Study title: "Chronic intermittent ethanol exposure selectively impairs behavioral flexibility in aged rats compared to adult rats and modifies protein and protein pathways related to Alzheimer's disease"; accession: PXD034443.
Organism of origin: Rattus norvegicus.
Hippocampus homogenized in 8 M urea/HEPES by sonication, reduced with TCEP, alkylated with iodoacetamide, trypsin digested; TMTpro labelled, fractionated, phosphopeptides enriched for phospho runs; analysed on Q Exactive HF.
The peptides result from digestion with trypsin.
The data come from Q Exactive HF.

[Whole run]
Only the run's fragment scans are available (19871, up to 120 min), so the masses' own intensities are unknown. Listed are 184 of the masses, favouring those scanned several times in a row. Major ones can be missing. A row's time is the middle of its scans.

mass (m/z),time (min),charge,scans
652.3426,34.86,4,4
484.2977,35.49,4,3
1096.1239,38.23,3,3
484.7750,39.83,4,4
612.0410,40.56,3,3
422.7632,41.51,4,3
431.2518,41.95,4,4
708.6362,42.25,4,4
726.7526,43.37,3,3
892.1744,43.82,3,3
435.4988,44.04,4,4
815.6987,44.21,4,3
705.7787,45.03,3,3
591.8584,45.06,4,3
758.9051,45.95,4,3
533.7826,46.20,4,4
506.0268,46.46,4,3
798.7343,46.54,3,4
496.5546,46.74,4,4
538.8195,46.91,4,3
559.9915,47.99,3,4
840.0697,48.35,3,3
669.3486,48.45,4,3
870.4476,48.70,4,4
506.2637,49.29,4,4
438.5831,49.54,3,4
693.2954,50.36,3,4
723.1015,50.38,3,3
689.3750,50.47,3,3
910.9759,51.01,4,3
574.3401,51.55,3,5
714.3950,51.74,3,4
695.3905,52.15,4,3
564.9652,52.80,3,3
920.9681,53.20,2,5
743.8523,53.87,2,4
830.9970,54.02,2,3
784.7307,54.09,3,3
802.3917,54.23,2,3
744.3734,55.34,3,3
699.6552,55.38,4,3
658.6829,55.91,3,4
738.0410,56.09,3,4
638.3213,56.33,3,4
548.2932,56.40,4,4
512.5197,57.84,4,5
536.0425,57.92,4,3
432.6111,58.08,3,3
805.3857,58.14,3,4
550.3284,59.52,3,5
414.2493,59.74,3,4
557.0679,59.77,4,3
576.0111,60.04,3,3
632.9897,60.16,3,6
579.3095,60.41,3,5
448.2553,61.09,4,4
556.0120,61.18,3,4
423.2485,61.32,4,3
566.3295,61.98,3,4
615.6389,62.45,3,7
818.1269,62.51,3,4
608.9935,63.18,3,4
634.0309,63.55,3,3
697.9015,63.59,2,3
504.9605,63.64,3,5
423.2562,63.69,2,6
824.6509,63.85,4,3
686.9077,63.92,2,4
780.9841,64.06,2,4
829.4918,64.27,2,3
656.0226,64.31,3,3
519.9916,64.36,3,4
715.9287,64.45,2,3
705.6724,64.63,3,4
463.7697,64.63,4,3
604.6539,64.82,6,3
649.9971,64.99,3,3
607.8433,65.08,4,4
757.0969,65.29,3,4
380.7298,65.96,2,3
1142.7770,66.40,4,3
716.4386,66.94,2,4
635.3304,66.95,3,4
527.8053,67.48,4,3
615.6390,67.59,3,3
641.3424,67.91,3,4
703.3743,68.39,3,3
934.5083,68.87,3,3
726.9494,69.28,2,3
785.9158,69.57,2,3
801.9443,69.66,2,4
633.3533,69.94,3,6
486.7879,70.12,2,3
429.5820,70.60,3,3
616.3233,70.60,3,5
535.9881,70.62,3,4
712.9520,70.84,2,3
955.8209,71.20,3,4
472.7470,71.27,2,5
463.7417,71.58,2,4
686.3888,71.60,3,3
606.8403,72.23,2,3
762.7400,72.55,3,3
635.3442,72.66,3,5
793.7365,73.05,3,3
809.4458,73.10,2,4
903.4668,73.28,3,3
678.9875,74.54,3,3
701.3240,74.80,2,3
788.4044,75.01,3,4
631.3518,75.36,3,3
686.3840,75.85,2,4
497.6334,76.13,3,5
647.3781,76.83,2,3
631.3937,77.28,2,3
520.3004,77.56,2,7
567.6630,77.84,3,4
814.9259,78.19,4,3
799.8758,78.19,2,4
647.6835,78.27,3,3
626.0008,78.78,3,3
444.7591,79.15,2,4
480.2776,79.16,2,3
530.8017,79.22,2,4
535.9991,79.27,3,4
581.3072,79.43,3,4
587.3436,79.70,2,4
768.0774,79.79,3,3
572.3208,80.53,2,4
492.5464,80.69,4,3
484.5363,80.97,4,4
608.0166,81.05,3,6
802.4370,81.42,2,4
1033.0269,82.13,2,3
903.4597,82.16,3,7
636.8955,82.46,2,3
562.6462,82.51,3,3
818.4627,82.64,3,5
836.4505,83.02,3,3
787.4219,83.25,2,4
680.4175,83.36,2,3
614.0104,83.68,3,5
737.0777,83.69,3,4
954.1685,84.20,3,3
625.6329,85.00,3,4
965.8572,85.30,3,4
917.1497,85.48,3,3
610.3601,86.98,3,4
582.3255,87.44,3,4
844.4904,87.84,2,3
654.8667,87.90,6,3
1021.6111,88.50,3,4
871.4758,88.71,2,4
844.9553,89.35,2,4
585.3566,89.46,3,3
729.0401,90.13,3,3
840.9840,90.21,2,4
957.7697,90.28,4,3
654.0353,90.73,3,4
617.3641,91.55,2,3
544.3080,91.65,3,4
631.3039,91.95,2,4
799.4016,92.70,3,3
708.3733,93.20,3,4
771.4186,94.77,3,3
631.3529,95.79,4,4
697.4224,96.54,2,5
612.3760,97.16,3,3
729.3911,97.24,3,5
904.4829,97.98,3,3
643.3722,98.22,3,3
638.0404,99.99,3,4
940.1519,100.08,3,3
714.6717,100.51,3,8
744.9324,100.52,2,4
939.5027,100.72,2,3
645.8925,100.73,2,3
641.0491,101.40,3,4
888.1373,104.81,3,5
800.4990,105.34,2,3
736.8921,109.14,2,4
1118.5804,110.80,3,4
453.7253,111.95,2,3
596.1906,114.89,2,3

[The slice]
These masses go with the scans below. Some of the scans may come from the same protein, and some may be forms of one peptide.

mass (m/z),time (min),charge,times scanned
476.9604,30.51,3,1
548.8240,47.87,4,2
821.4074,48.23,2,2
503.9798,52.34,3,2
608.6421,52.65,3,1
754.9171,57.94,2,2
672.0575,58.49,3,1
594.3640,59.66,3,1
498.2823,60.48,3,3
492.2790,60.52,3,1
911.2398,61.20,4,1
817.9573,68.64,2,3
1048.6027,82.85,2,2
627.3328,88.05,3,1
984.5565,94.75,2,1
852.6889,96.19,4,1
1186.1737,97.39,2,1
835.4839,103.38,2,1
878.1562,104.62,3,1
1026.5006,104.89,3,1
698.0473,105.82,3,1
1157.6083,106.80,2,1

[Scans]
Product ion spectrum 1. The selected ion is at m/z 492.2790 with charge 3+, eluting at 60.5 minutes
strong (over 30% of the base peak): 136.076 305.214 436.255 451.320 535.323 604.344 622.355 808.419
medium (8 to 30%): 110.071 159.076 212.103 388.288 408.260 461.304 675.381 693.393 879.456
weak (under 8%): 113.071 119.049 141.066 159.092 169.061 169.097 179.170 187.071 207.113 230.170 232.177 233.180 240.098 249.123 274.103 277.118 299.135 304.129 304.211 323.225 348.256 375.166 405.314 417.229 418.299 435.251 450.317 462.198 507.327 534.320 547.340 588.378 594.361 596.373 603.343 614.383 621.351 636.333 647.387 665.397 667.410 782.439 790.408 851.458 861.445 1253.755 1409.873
Assignment: no confident match

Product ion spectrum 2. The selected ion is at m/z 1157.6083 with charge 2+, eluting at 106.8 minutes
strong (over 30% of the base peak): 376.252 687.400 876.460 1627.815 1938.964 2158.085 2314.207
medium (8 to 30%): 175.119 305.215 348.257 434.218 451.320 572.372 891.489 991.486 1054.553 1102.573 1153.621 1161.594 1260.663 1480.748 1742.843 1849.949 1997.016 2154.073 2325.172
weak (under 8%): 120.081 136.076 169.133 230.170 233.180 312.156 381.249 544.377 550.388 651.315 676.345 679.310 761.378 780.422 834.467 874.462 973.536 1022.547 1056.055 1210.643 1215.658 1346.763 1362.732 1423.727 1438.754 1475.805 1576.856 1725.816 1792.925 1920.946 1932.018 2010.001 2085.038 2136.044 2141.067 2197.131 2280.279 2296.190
Assignment: (tmtpro)-APVDFGYVGIDSILEQMR
Confidence: confident, 99%
Fragment annotation: 175.119: y1; 434.218: y3; 676.345: y5; 876.460: y7; 991.486: y8; 1161.594: y10; 1260.663: y11; 1423.727: y12; 1480.748: y13; 1627.815: y14; 1742.843: y15; 1938.964: y17; 376.252: b1; 572.372: b3; 687.400: b4; 834.467: b5; 891.489: b6; 1054.553: b7; 1153.621: b8; 1210.643: b9; 1438.754: b11; 1725.816: y15-17; 1920.946: y17-18; 348.257: a1; 544.377: a3; 2314.207: prec; 312.156: int PVD; 679.310: int PVDFGY; 120.081: imm. F; 136.076: imm. Y; 305.215: whole tag

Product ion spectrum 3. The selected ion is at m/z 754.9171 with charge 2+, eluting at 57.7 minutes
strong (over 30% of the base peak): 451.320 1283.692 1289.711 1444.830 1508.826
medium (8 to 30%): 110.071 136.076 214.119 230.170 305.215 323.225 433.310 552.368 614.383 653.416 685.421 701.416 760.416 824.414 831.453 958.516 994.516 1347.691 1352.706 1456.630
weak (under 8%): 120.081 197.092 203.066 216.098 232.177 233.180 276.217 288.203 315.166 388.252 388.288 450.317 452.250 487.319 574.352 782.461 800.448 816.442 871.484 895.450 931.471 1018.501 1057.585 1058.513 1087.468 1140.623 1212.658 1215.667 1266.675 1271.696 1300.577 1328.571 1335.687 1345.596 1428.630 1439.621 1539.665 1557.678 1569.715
Assignment: (tmtpro)-M(ox)VSADAYK(tmtpro)
Confidence: confident, 99%
Fragment annotation: 451.320: y1; 614.383: y2; 685.421: y3; 800.448: y4; 871.484: y5; 958.516: y6; 1057.585: y7; 452.250: b1; 824.414: b5; 895.450: b6; 1058.513: b7; 433.310: y1-18; 487.319: b2-64; 574.352: b3-64; 760.416: b5-64; 831.453: b6-64; 994.516: b7-64; 1508.826: prec; 136.076: imm. Y; 305.215: whole tag

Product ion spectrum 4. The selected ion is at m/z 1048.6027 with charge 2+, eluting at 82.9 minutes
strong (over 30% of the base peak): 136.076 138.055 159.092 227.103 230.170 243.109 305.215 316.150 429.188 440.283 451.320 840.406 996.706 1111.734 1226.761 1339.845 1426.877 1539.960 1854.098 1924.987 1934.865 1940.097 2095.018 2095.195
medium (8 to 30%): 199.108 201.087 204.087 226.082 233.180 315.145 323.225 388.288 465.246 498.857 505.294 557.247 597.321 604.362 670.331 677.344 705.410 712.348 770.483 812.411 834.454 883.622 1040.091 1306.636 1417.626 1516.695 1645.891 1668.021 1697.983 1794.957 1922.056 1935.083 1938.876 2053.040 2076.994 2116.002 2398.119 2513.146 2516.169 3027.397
Assignment: NQWQLSLDDLK(tmtpro)K(tmtpro)
Confidence: confident, 99%
Fragment annotation: 451.320: y1; 883.622: y2; 996.706: y3; 1111.734: y4; 1226.761: y5; 1339.845: y6; 1426.877: y7; 1539.960: y8; 770.483: y8(2+); 1668.021: y9; 1854.098: y10; 243.109: b2; 429.188: b3; 557.247: b4; 670.331: b5; 1645.891: b11; 226.082: b2-17; 1040.091: prec-17(2+); 316.150: int SLD; 159.092: imm. W; 305.215: whole tag

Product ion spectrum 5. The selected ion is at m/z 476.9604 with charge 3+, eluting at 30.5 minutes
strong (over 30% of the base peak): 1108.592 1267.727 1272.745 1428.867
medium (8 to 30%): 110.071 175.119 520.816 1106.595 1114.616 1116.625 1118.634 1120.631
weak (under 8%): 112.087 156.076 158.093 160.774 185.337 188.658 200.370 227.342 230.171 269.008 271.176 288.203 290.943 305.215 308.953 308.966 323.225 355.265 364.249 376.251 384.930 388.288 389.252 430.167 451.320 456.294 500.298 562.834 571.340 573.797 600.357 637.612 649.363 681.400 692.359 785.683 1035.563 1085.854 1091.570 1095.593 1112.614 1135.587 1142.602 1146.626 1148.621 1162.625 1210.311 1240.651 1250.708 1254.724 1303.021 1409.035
Assignment: (tmtpro)-K(tmtpro)SSETLR
Confidence: fairly confident, 90%
Fragment annotation: 175.119: y1; 288.203: y2; 389.252: y3; 692.359: y6; 456.294: b3(2+); 520.816: b4(2+); 571.340: b5(2+); 158.093: y1-17; 271.176: y2-17; 1428.867: prec; 112.087: imm. R-17; 305.215: whole tag

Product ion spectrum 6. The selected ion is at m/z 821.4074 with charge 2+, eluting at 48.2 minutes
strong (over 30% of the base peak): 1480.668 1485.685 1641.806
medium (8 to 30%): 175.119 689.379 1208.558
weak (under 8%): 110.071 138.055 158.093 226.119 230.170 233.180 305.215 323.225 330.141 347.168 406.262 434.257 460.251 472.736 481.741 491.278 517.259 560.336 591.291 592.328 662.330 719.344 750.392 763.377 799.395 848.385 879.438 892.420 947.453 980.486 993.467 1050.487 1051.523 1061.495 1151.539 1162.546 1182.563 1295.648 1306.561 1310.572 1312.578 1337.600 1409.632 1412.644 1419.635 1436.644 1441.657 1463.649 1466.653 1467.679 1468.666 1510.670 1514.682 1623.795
Assignment: (tmtpro)-EGTGTETAMIGDR
Confidence: confident, 99%
Fragment annotation: 175.119: y1; 347.168: y3; 460.251: y4; 591.291: y5; 662.330: y6; 763.377: y7; 892.420: y8; 993.467: y9; 1050.487: y10; 1151.539: y11; 1208.558: y12; 434.257: b1; 491.278: b2; 592.328: b3; 750.392: b5; 879.438: b6; 980.486: b7; 1051.523: b8; 1182.563: b9; 1295.648: b10; 158.093: y1-17; 330.141: y3-17; 406.262: a1; 1641.806: prec; 305.215: whole tag

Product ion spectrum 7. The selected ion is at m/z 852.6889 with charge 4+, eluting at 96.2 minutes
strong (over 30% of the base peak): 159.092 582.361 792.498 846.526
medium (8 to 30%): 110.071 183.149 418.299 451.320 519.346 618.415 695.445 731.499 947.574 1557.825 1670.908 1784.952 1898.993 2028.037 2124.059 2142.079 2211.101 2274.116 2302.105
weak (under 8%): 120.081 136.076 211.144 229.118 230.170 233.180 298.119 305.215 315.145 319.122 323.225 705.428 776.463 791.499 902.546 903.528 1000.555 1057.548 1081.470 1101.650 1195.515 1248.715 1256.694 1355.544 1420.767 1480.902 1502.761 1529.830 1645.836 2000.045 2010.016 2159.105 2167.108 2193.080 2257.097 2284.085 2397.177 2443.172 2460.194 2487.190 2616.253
Assignment: (tmtpro)-LTVIDTPGFGDHINNENC(cam)WQPIMK(tmtpro)
Confidence: confident, 99%
Fragment annotation: 451.320: y1; 582.361: y2; 695.445: y3; 792.498: y4; 418.299: b1; 519.346: b2; 618.415: b3; 731.499: b4; 846.526: b5; 947.574: b6; 1101.650: b8; 1248.715: b9; 1420.767: b11; 1557.825: b12; 1670.908: b13; 1784.952: b14; 1898.993: b15; 2028.037: b16; 2142.079: b17; 2302.105: b18; 2616.253: b20; 903.528: y5-17; 2443.172: y18-18; 2010.016: b16-18; 2124.059: b17-18; 2284.085: b18-18; 1529.830: a12; 2000.045: a16; 2274.116: a18; 183.149: int PI-28; 211.144: int PI; 229.118: int ID; 315.145: int WQ; 110.071: imm. H; 120.081: imm. F; 159.092: imm. W; 305.215: whole tag

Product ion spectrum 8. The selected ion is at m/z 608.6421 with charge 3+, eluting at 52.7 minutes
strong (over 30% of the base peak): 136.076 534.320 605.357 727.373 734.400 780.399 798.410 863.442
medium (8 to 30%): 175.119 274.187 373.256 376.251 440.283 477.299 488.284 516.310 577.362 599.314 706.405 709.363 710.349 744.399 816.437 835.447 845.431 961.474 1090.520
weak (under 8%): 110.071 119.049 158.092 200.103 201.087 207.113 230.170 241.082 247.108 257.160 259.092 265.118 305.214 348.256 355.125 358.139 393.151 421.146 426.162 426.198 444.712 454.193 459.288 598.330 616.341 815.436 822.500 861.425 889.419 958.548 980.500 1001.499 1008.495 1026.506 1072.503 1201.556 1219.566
Assignment: no confident match

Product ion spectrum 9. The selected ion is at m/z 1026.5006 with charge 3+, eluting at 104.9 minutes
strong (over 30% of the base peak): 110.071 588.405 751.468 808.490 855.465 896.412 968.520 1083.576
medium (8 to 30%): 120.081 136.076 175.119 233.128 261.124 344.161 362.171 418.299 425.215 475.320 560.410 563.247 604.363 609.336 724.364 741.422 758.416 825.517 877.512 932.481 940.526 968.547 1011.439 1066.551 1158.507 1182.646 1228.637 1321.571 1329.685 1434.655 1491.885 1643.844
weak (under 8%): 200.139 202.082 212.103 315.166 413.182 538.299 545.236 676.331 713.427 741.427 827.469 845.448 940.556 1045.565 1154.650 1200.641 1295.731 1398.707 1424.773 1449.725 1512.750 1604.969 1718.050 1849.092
Assignment: (tmtpro)-LGIYGC(cam)PYTSNILYFDGDDAISYR
Confidence: confident, 99%
Fragment annotation: 175.119: y1; 425.215: y3; 538.299: y4; 609.336: y5; 724.364: y6; 896.412: y8; 1011.439: y9; 1158.507: y10; 1321.571: y11; 1434.655: y12; 418.299: b1; 475.320: b2; 588.405: b3; 751.468: b4; 808.490: b5; 968.520: b6; 1228.637: b8; 1329.685: b9; 1643.844: b12; 1398.707: b10-18; 1512.750: b11-18; 560.410: a3; 940.526: a6; 1200.641: a8; 202.082: int SN; 233.128: int PY-28; 261.124: int PY; 315.166: int SNI; 344.161: int PYT-18; 362.171: int PYT; 563.247: int PYTSN; 676.331: int PYTSNI; 120.081: imm. F; 136.076: imm. Y

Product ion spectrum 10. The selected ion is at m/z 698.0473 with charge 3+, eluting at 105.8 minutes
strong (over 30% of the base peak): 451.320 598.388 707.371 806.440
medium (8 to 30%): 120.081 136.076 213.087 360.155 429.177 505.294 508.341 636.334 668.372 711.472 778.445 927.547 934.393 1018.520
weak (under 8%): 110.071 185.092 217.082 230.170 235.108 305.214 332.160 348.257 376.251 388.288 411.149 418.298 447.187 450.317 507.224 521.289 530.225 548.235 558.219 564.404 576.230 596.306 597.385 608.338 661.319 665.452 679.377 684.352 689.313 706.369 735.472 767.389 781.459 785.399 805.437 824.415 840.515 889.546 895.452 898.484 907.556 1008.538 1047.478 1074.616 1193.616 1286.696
Assignment: (tmtpro)-AEMAVPDFSELFK(tmtpro)
Confidence: confident, 99%
Fragment annotation: 451.320: y1; 598.388: y2; 711.472: y3; 840.515: y4; 927.547: y5; 1074.616: y6; 1286.696: y8; 376.251: b1; 505.294: b2; 636.334: b3; 707.371: b4; 806.440: b5; 1018.520: b7; 348.257: a1; 608.338: a3; 679.377: a4; 778.445: a5; 185.092: int PD-28; 213.087: int PD; 217.082: int SE; 235.108: int FS; 360.155: int PDF; 447.187: int PDFS; 576.230: int PDFSE; 689.313: int PDFSEL; 120.081: imm. F; 305.214: whole tag

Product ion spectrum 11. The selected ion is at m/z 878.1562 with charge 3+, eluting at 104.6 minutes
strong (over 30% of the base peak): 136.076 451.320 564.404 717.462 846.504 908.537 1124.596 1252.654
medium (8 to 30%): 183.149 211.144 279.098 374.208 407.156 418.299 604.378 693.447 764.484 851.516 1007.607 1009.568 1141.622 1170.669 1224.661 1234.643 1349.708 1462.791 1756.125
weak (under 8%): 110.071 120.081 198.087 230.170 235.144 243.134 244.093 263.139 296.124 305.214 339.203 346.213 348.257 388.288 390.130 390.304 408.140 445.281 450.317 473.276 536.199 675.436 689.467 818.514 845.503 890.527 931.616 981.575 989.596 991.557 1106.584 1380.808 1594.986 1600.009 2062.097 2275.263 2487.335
Assignment: (tmtpro)-IWLEYDQPLYVGSAELK(tmtpro)
Confidence: confident, 99%
Fragment annotation: 451.320: y1; 564.404: y2; 693.447: y3; 764.484: y4; 851.516: y5; 908.537: y6; 1007.607: y7; 1170.669: y8; 1380.808: y10; 418.299: b1; 604.378: b2; 717.462: b3; 846.504: b4; 1009.568: b5; 1124.596: b6; 1252.654: b7; 1349.708: b8; 1462.791: b9; 675.436: y3-18; 890.527: y6-18; 989.596: y7-18; 991.557: b5-18; 1106.584: b6-18; 1234.643: b7-18; 390.304: a1; 689.467: a3; 818.514: a4; 981.575: a5; 1224.661: a7; 183.149: int PL-28; 211.144: int PL; 235.144: int YV-28; 243.134: int LE; 244.093: int DQ; 263.139: int YV; 279.098: int YD; 339.203: int QPL; 374.208: int PLY; 390.130: int EYD-18; 407.156: int YDQ; 408.140: int EYD; 473.276: int PLYV; 536.199: int EYDQ; 136.076: imm. Y; 305.214: whole tag

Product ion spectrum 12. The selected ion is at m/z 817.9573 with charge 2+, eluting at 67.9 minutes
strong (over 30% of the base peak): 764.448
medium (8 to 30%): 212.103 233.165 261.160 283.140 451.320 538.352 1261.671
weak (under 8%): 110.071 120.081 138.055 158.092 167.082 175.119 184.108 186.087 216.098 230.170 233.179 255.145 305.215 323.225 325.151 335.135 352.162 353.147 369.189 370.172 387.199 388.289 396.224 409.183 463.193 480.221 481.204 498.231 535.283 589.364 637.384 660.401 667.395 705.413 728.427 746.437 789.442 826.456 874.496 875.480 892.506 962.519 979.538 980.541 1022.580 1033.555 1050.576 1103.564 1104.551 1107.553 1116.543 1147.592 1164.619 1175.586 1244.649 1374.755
Assignment: FLIPNASQPESK(tmtpro)
Confidence: confident, 99%
Fragment annotation: 451.320: y1; 538.352: y2; 667.395: y3; 764.448: y4; 892.506: y5; 979.538: y6; 1050.576: y7; 1164.619: y8; 1261.671: y9; 1374.755: y10; 261.160: b2; 746.437: y4-18; 874.496: y5-18; 875.480: y5-17; 962.519: y6-17; 1033.555: y7-17; 1147.592: y8-17; 1244.649: y9-17; 233.165: a2; 158.092: int NA-28; 184.108: int PN-28; 186.087: int NA; 212.103: int PN; 216.098: int SQ; 283.140: int PNA; 370.172: int PNAS; 396.224: int IPNA; 498.231: int PNASQ; 120.081: imm. F; 305.215: whole tag; 980.541: y6 M+1

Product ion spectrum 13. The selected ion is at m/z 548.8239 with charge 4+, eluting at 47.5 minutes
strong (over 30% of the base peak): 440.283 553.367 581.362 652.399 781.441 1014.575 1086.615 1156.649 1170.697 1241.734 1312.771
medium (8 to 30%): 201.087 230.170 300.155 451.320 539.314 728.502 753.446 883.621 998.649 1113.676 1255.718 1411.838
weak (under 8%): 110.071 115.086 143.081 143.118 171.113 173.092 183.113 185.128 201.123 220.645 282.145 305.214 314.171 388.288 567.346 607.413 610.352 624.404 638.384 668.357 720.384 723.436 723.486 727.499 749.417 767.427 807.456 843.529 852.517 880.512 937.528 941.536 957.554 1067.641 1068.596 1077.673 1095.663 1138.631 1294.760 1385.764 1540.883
Assignment: (tmtpro)-YLAEVAAGDDK(tmtpro)K(tmtpro)
Confidence: confident, 99%
Fragment annotation: 451.320: y1; 883.621: y2; 998.649: y3; 1113.676: y4; 1170.697: y5; 1241.734: y6; 1312.771: y7; 1411.838: y8; 1540.883: y9; 581.362: b2; 652.399: b3; 781.441: b4; 880.512: b5; 1095.663: y4-18; 1294.760: y7-18; 440.283: a1; 553.367: a2; 624.404: a3; 753.446: a4; 852.517: a5; 115.086: int AA-28; 143.081: int AA; 143.118: int VA-28; 171.113: int VA; 173.092: int AE-28; 185.128: int LA; 201.087: int AE; 282.145: int AEV-18; 300.155: int AEV; 314.171: int LAE; 720.384: int GDDK(tmtpro); 305.214: whole tag

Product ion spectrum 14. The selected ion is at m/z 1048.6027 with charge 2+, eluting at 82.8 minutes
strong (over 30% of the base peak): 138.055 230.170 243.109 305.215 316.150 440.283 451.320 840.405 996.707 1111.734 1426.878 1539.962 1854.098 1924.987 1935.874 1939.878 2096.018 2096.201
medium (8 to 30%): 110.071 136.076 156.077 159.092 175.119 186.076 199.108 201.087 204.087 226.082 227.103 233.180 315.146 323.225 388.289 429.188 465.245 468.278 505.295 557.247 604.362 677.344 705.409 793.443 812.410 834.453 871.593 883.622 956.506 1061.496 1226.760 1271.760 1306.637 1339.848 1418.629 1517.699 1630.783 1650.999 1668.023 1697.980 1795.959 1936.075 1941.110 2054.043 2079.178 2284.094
The same precursor as scan 4 and at about the same time. Shared peaks include that scan's y3, y4, y5, y6, y7, y8, y9 and y10.
Assignment: NQWQLSLDDLK(tmtpro)K(tmtpro)
Confidence: confident, 99%
Fragment annotation: 451.320: y1; 883.622: y2; 996.707: y3; 1111.734: y4; 1226.760: y5; 1339.848: y6; 1426.878: y7; 1539.962: y8; 1668.023: y9; 1854.098: y10; 243.109: b2; 429.188: b3; 557.247: b4; 1650.999: y9-17; 226.082: b2-17; 2096.201: prec; 316.150: int SLD; 159.092: imm. W; 305.215: whole tag

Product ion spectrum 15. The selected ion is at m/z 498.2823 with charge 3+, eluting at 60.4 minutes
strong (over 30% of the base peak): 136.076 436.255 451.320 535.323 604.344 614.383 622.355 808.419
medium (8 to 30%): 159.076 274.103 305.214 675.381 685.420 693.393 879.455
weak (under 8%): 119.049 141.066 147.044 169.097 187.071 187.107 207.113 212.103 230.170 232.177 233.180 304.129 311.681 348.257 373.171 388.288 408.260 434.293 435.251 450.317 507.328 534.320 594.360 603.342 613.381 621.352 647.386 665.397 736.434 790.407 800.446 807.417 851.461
Relative to scan 3, this peptide measures about 15.99 Da lighter. The peaks in common include that scan's y1, y2, y3 and y4. Shifted by that mass: that scan's b1 to 436.255, b5 to 808.419, b6 to 879.455.
Assignment: (tmtpro)-MVSADAYK(tmtpro)
Confidence: confident, 99%
Fragment annotation: 451.320: y1; 614.383: y2; 685.420: y3; 800.446: y4; 436.255: b1; 535.323: b2; 622.355: b3; 693.393: b4; 808.419: b5; 879.455: b6; 434.293: y1-17; 604.344: b3-18; 675.381: b4-18; 790.407: b5-18; 408.260: a1; 507.328: a2; 594.360: a3; 665.397: a4; 851.461: a6; 141.066: int SA-18; 159.076: int SA; 169.097: int VS-18; 187.071: int AD; 187.107: int VS; 274.103: int SAD; 373.171: int VSAD; 136.076: imm. Y; 305.214: whole tag

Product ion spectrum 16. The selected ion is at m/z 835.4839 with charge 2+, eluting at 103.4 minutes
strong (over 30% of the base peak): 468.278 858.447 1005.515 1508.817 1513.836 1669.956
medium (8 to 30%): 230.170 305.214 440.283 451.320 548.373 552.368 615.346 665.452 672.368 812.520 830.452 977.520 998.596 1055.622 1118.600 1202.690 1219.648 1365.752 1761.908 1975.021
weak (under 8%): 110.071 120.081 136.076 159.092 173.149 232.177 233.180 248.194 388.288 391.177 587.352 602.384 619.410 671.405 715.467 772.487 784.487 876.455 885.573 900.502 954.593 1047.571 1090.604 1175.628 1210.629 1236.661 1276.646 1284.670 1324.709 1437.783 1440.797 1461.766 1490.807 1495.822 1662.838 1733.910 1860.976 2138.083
Assignment: (tmtpro)-YFGWFLTK(tmtpro)
Confidence: confident, 99%
Fragment annotation: 451.320: y1; 552.368: y2; 665.452: y3; 812.520: y4; 998.596: y5; 1055.622: y6; 1202.690: y7; 468.278: b1; 615.346: b2; 672.368: b3; 858.447: b4; 1005.515: b5; 1118.600: b6; 1219.648: b7; 440.283: a1; 587.352: a2; 830.452: a4; 977.520: a5; 1090.604: a6; 1669.956: prec; 391.177: int FGW; 120.081: imm. F; 136.076: imm. Y; 159.092: imm. W; 305.214: whole tag

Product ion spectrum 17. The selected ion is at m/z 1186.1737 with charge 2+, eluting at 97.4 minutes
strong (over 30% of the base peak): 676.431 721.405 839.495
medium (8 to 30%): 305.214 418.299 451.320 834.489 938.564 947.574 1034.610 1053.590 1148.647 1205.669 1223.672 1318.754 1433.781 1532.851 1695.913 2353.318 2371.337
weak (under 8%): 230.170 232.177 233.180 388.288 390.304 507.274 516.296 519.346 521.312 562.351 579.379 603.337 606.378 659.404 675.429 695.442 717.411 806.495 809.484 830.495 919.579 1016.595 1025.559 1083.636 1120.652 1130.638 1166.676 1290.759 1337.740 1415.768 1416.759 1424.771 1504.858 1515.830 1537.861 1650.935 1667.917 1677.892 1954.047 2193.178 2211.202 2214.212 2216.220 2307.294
Assignment: (tmtpro)-ITSDLLSNGIDVYPQK(tmtpro)
Confidence: confident, 99%
Fragment annotation: 451.320: y1; 579.379: y2; 676.431: y3; 839.495: y4; 938.564: y5; 1053.590: y6; 1166.676: y7; 1337.740: y9; 1424.771: y10; 1537.861: y11; 1650.935: y12; 1954.047: y15; 418.299: b1; 519.346: b2; 606.378: b3; 721.405: b4; 834.489: b5; 947.574: b6; 1034.610: b7; 1148.647: b8; 1205.669: b9; 1318.754: b10; 1433.781: b11; 1532.851: b12; 1695.913: b13; 562.351: y2-17; 659.404: y3-17; 1016.595: b7-18; 1130.638: b8-18; 1415.768: b11-18; 1416.759: b11-17; 1515.830: b12-17; 1677.892: b13-18; 390.304: a1; 806.495: a5; 919.579: a6; 1120.652: a8; 1290.759: a10; 1504.858: a12; 1667.917: a13; 2371.337: prec; 305.214: whole tag

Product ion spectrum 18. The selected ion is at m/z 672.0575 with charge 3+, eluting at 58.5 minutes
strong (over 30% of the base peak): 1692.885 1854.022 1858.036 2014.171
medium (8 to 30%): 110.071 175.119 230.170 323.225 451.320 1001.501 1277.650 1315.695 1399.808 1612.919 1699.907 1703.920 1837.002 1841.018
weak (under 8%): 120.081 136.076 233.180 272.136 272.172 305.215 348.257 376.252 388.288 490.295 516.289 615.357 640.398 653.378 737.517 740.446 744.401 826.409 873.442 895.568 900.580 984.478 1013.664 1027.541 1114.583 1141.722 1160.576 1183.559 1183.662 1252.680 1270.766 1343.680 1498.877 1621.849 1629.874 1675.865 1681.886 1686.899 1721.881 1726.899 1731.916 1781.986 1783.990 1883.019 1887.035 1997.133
Assignment: (tmtpro)-K(tmtpro)YLQEEVNINR
Confidence: confident, 99%
Fragment annotation: 175.119: y1; 516.289: y4; 615.357: y5; 744.401: y6; 873.442: y7; 1001.501: y8; 1114.583: y9; 1277.650: y10; 737.517: b1; 900.580: b2; 1013.664: b3; 1141.722: b4; 1270.766: b5; 1399.808: b6; 1498.877: b7; 1612.919: b8; 272.136: y2-17; 984.478: y8-17; 2014.171: prec; 136.076: imm. Y; 305.215: whole tag

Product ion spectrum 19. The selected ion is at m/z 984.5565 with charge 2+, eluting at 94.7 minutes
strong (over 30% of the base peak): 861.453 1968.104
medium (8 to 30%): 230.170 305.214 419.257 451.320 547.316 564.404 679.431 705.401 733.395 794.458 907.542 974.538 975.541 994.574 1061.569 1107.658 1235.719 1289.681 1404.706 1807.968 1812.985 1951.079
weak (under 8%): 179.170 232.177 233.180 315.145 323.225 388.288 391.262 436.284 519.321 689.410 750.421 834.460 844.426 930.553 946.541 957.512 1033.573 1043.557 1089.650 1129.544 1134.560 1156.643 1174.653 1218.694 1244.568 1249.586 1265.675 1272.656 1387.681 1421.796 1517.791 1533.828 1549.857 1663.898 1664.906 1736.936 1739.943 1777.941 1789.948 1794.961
Assignment: (tmtpro)-NQWQLSLDDLK(tmtpro)
Confidence: confident, 99%
Fragment annotation: 451.320: y1; 564.404: y2; 679.431: y3; 794.458: y4; 907.542: y5; 994.574: y6; 1107.658: y7; 1235.719: y8; 1421.796: y9; 1549.857: y10; 419.257: b1; 547.316: b2; 733.395: b3; 861.453: b4; 974.538: b5; 1061.569: b6; 1174.653: b7; 1289.681: b8; 1404.706: b9; 1517.791: b10; 1089.650: y7-18; 1218.694: y8-17; 844.426: b4-17; 957.512: b5-17; 1043.557: b6-18; 1156.643: b7-18; 1272.656: b8-17; 1387.681: b9-17; 391.262: a1; 519.321: a2; 705.401: a3; 946.541: a5; 1033.573: a6; 1968.104: prec; 315.145: int QW; 305.214: whole tag; 975.541: b5 M+1

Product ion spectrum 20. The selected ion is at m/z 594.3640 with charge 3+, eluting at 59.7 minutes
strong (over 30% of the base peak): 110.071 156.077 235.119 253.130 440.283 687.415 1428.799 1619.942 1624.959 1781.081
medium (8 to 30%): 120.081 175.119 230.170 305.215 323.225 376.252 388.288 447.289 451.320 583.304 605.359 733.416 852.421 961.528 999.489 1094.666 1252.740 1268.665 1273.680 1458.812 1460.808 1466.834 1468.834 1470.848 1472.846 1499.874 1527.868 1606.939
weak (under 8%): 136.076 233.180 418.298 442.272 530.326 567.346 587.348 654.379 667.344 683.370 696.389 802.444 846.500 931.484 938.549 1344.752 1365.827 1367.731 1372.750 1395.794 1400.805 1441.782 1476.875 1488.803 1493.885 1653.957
Assignment: (tmtpro)-IK(tmtpro)EDGTLQLR
Confidence: fairly confident, 90%
Fragment annotation: 175.119: y1; 687.415: y6; 802.444: y7; 931.484: y8; 418.298: b1; 1094.666: b4; 1252.740: b6; 1365.827: b7; 1493.885: b8; 567.346: b5-18(2+); 1781.081: prec; 305.215: whole tag

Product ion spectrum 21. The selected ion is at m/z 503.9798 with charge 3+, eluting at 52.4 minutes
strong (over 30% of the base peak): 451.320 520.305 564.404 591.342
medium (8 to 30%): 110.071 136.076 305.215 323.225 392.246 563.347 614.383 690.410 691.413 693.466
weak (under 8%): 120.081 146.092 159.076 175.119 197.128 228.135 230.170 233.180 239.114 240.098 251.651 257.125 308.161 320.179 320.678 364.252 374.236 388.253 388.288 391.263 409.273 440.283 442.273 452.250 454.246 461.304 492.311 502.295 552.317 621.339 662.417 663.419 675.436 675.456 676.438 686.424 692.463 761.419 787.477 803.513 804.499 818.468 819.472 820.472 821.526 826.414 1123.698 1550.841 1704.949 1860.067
Assignment: (tmtpro)-SQAVQQLK(tmtpro)
Confidence: confident, 99%
Fragment annotation: 451.320: y1; 564.404: y2; 692.463: y3; 392.246: b1; 520.305: b2; 591.342: b3; 690.410: b4; 818.468: b5; 675.436: y3-17; 502.295: b2-18; 364.252: a1; 492.311: a2; 563.347: a3; 662.417: a4; 228.135: int VQ; 257.125: int QQ; 305.215: whole tag

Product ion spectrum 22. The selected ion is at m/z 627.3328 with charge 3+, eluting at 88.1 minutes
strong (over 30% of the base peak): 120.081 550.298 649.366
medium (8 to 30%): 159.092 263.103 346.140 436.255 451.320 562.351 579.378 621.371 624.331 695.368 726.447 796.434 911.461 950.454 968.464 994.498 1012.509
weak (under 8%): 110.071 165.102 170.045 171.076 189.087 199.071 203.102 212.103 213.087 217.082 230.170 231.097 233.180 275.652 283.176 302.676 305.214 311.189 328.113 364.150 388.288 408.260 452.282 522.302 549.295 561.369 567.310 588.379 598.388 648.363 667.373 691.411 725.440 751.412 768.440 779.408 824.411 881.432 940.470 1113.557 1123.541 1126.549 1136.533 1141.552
Assignment: (tmtpro)-FDGAEGSWFQK(tmtpro)
Confidence: confident, 99%
Fragment annotation: 451.320: y1; 579.378: y2; 726.447: y3; 452.282: b1; 567.310: b2; 624.331: b3; 695.368: b4; 824.411: b5; 881.432: b6; 968.464: b7; 561.369: y2-18; 562.351: y2-17; 549.295: b2-18; 950.454: b7-18; 1136.533: b8-18; 667.373: a4; 940.470: a7; 120.081: imm. F; 159.092: imm. W; 305.214: whole tag

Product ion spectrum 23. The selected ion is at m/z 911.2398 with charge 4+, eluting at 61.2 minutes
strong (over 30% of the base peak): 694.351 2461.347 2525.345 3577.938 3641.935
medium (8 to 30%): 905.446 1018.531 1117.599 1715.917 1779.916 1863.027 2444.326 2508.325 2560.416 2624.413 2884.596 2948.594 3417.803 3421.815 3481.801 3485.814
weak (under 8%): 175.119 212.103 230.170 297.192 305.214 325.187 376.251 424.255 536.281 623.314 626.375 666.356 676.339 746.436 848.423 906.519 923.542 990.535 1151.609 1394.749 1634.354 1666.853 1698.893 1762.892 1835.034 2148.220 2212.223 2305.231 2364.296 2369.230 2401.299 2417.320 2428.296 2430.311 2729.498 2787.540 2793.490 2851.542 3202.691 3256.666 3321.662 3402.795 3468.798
Assignment: (tmtpro)-AC(cam)SAPGGLVPSEK(tmtpro)PPTM(ox)SQAQPSIPRPTR
Confidence: confident, 99%
Fragment annotation: 175.119: y1; 626.375: y5; 923.542: y8; 1779.916: y16; 2212.223: y17; 2428.296: y19; 2525.345: y20; 2624.413: y21; 2851.542: y24; 2948.594: y25; 376.251: b1; 536.281: b2; 623.314: b3; 694.351: b4; 848.423: b6; 905.446: b7; 1018.531: b8; 1117.599: b9; 1863.027: b13; 2305.231: b17; 906.519: y8-17; 1715.917: y16-64; 1762.892: y16-17; 2148.220: y17-64; 2364.296: y19-64; 2461.347: y20-64; 2508.325: y20-17; 2560.416: y21-64; 2787.540: y24-64; 2884.596: y25-64; 3202.691: y28-64; 676.339: b4-18; 666.356: a4; 990.535: a8; 1835.034: a13; 3641.935: prec; 212.103: int PGG; 325.187: int PGGL; 424.255: int PGGLV; 746.436: int PSEK(tmtpro); 305.214: whole tag

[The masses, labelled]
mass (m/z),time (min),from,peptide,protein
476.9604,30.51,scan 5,(tmtpro)-K(tmtpro)SSETLR,Cnp
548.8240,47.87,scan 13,(tmtpro)-YLAEVAAGDDK(tmtpro)K(tmtpro),Ywhaz
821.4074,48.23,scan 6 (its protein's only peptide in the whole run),(tmtpro)-EGTGTETAMIGDR,Fkbp4 (rests on one peptide)
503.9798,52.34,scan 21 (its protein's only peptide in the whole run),(tmtpro)-SQAVQQLK(tmtpro),Kars1 (rests on one peptide)
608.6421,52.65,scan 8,unknown,-
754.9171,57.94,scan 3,(tmtpro)-M(ox)VSADAYK(tmtpro),Cnp
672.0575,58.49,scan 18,(tmtpro)-K(tmtpro)YLQEEVNINR,Septin9
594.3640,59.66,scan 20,(tmtpro)-IK(tmtpro)EDGTLQLR,Cntnap1
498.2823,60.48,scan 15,(tmtpro)-MVSADAYK(tmtpro),Cnp
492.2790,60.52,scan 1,unknown,-
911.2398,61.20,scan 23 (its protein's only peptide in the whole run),(tmtpro)-AC(cam)SAPGGLVPSEK(tmtpro)PPTM(ox)SQAQPSIPRPTR,C2cd2l (rests on one peptide)
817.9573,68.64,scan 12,FLIPNASQPESK(tmtpro),Ywhaz
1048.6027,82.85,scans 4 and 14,NQWQLSLDDLK(tmtpro)K(tmtpro),Cnp
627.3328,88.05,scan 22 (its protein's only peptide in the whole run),(tmtpro)-FDGAEGSWFQK(tmtpro),Arhgef1 (rests on one peptide)
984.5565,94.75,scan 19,(tmtpro)-NQWQLSLDDLK(tmtpro),Cnp
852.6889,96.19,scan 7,(tmtpro)-LTVIDTPGFGDHINNENC(cam)WQPIMK(tmtpro),Septin9
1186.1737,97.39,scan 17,(tmtpro)-ITSDLLSNGIDVYPQK(tmtpro),Septin9
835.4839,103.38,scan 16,(tmtpro)-YFGWFLTK(tmtpro),Cnp
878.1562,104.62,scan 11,(tmtpro)-IWLEYDQPLYVGSAELK(tmtpro),Cntnap1
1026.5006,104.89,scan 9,(tmtpro)-LGIYGC(cam)PYTSNILYFDGDDAISYR,Cntnap1
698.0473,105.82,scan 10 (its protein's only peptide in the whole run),(tmtpro)-AEMAVPDFSELFK(tmtpro),Atp13a1 (rests on one peptide)
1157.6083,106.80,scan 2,(tmtpro)-APVDFGYVGIDSILEQMR,Septin9

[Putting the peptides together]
- Scans 2, 7, 17 and 18: 4 peptides of Septin-9 (Septin9, Q9QZR6). These scans cover residues 252-269, 338-361, 369-379 and 441-456 of its 564 residues.
- Scans 3, 4, 5, 14, 15, 16 and 19: 5 peptides of 2',3'-cyclic-nucleotide 3'-phosphodiesterase (Cnp, P13233). These scans cover residues 80-87, 164-175 and 188-202 of its 420 residues.
- Scans 9, 11 and 20: 3 peptides of Contactin-associated protein 1 (Cntnap1, P97846). These scans cover residues 164-187, 908-924 and 1113-1122 of its 1381 residues.
- Scans 12 and 13: 2 peptides of 14-3-3 protein zeta/delta (Ywhaz, P63102). These scans cover residues 104-115 and 128-139 of its 245 residues.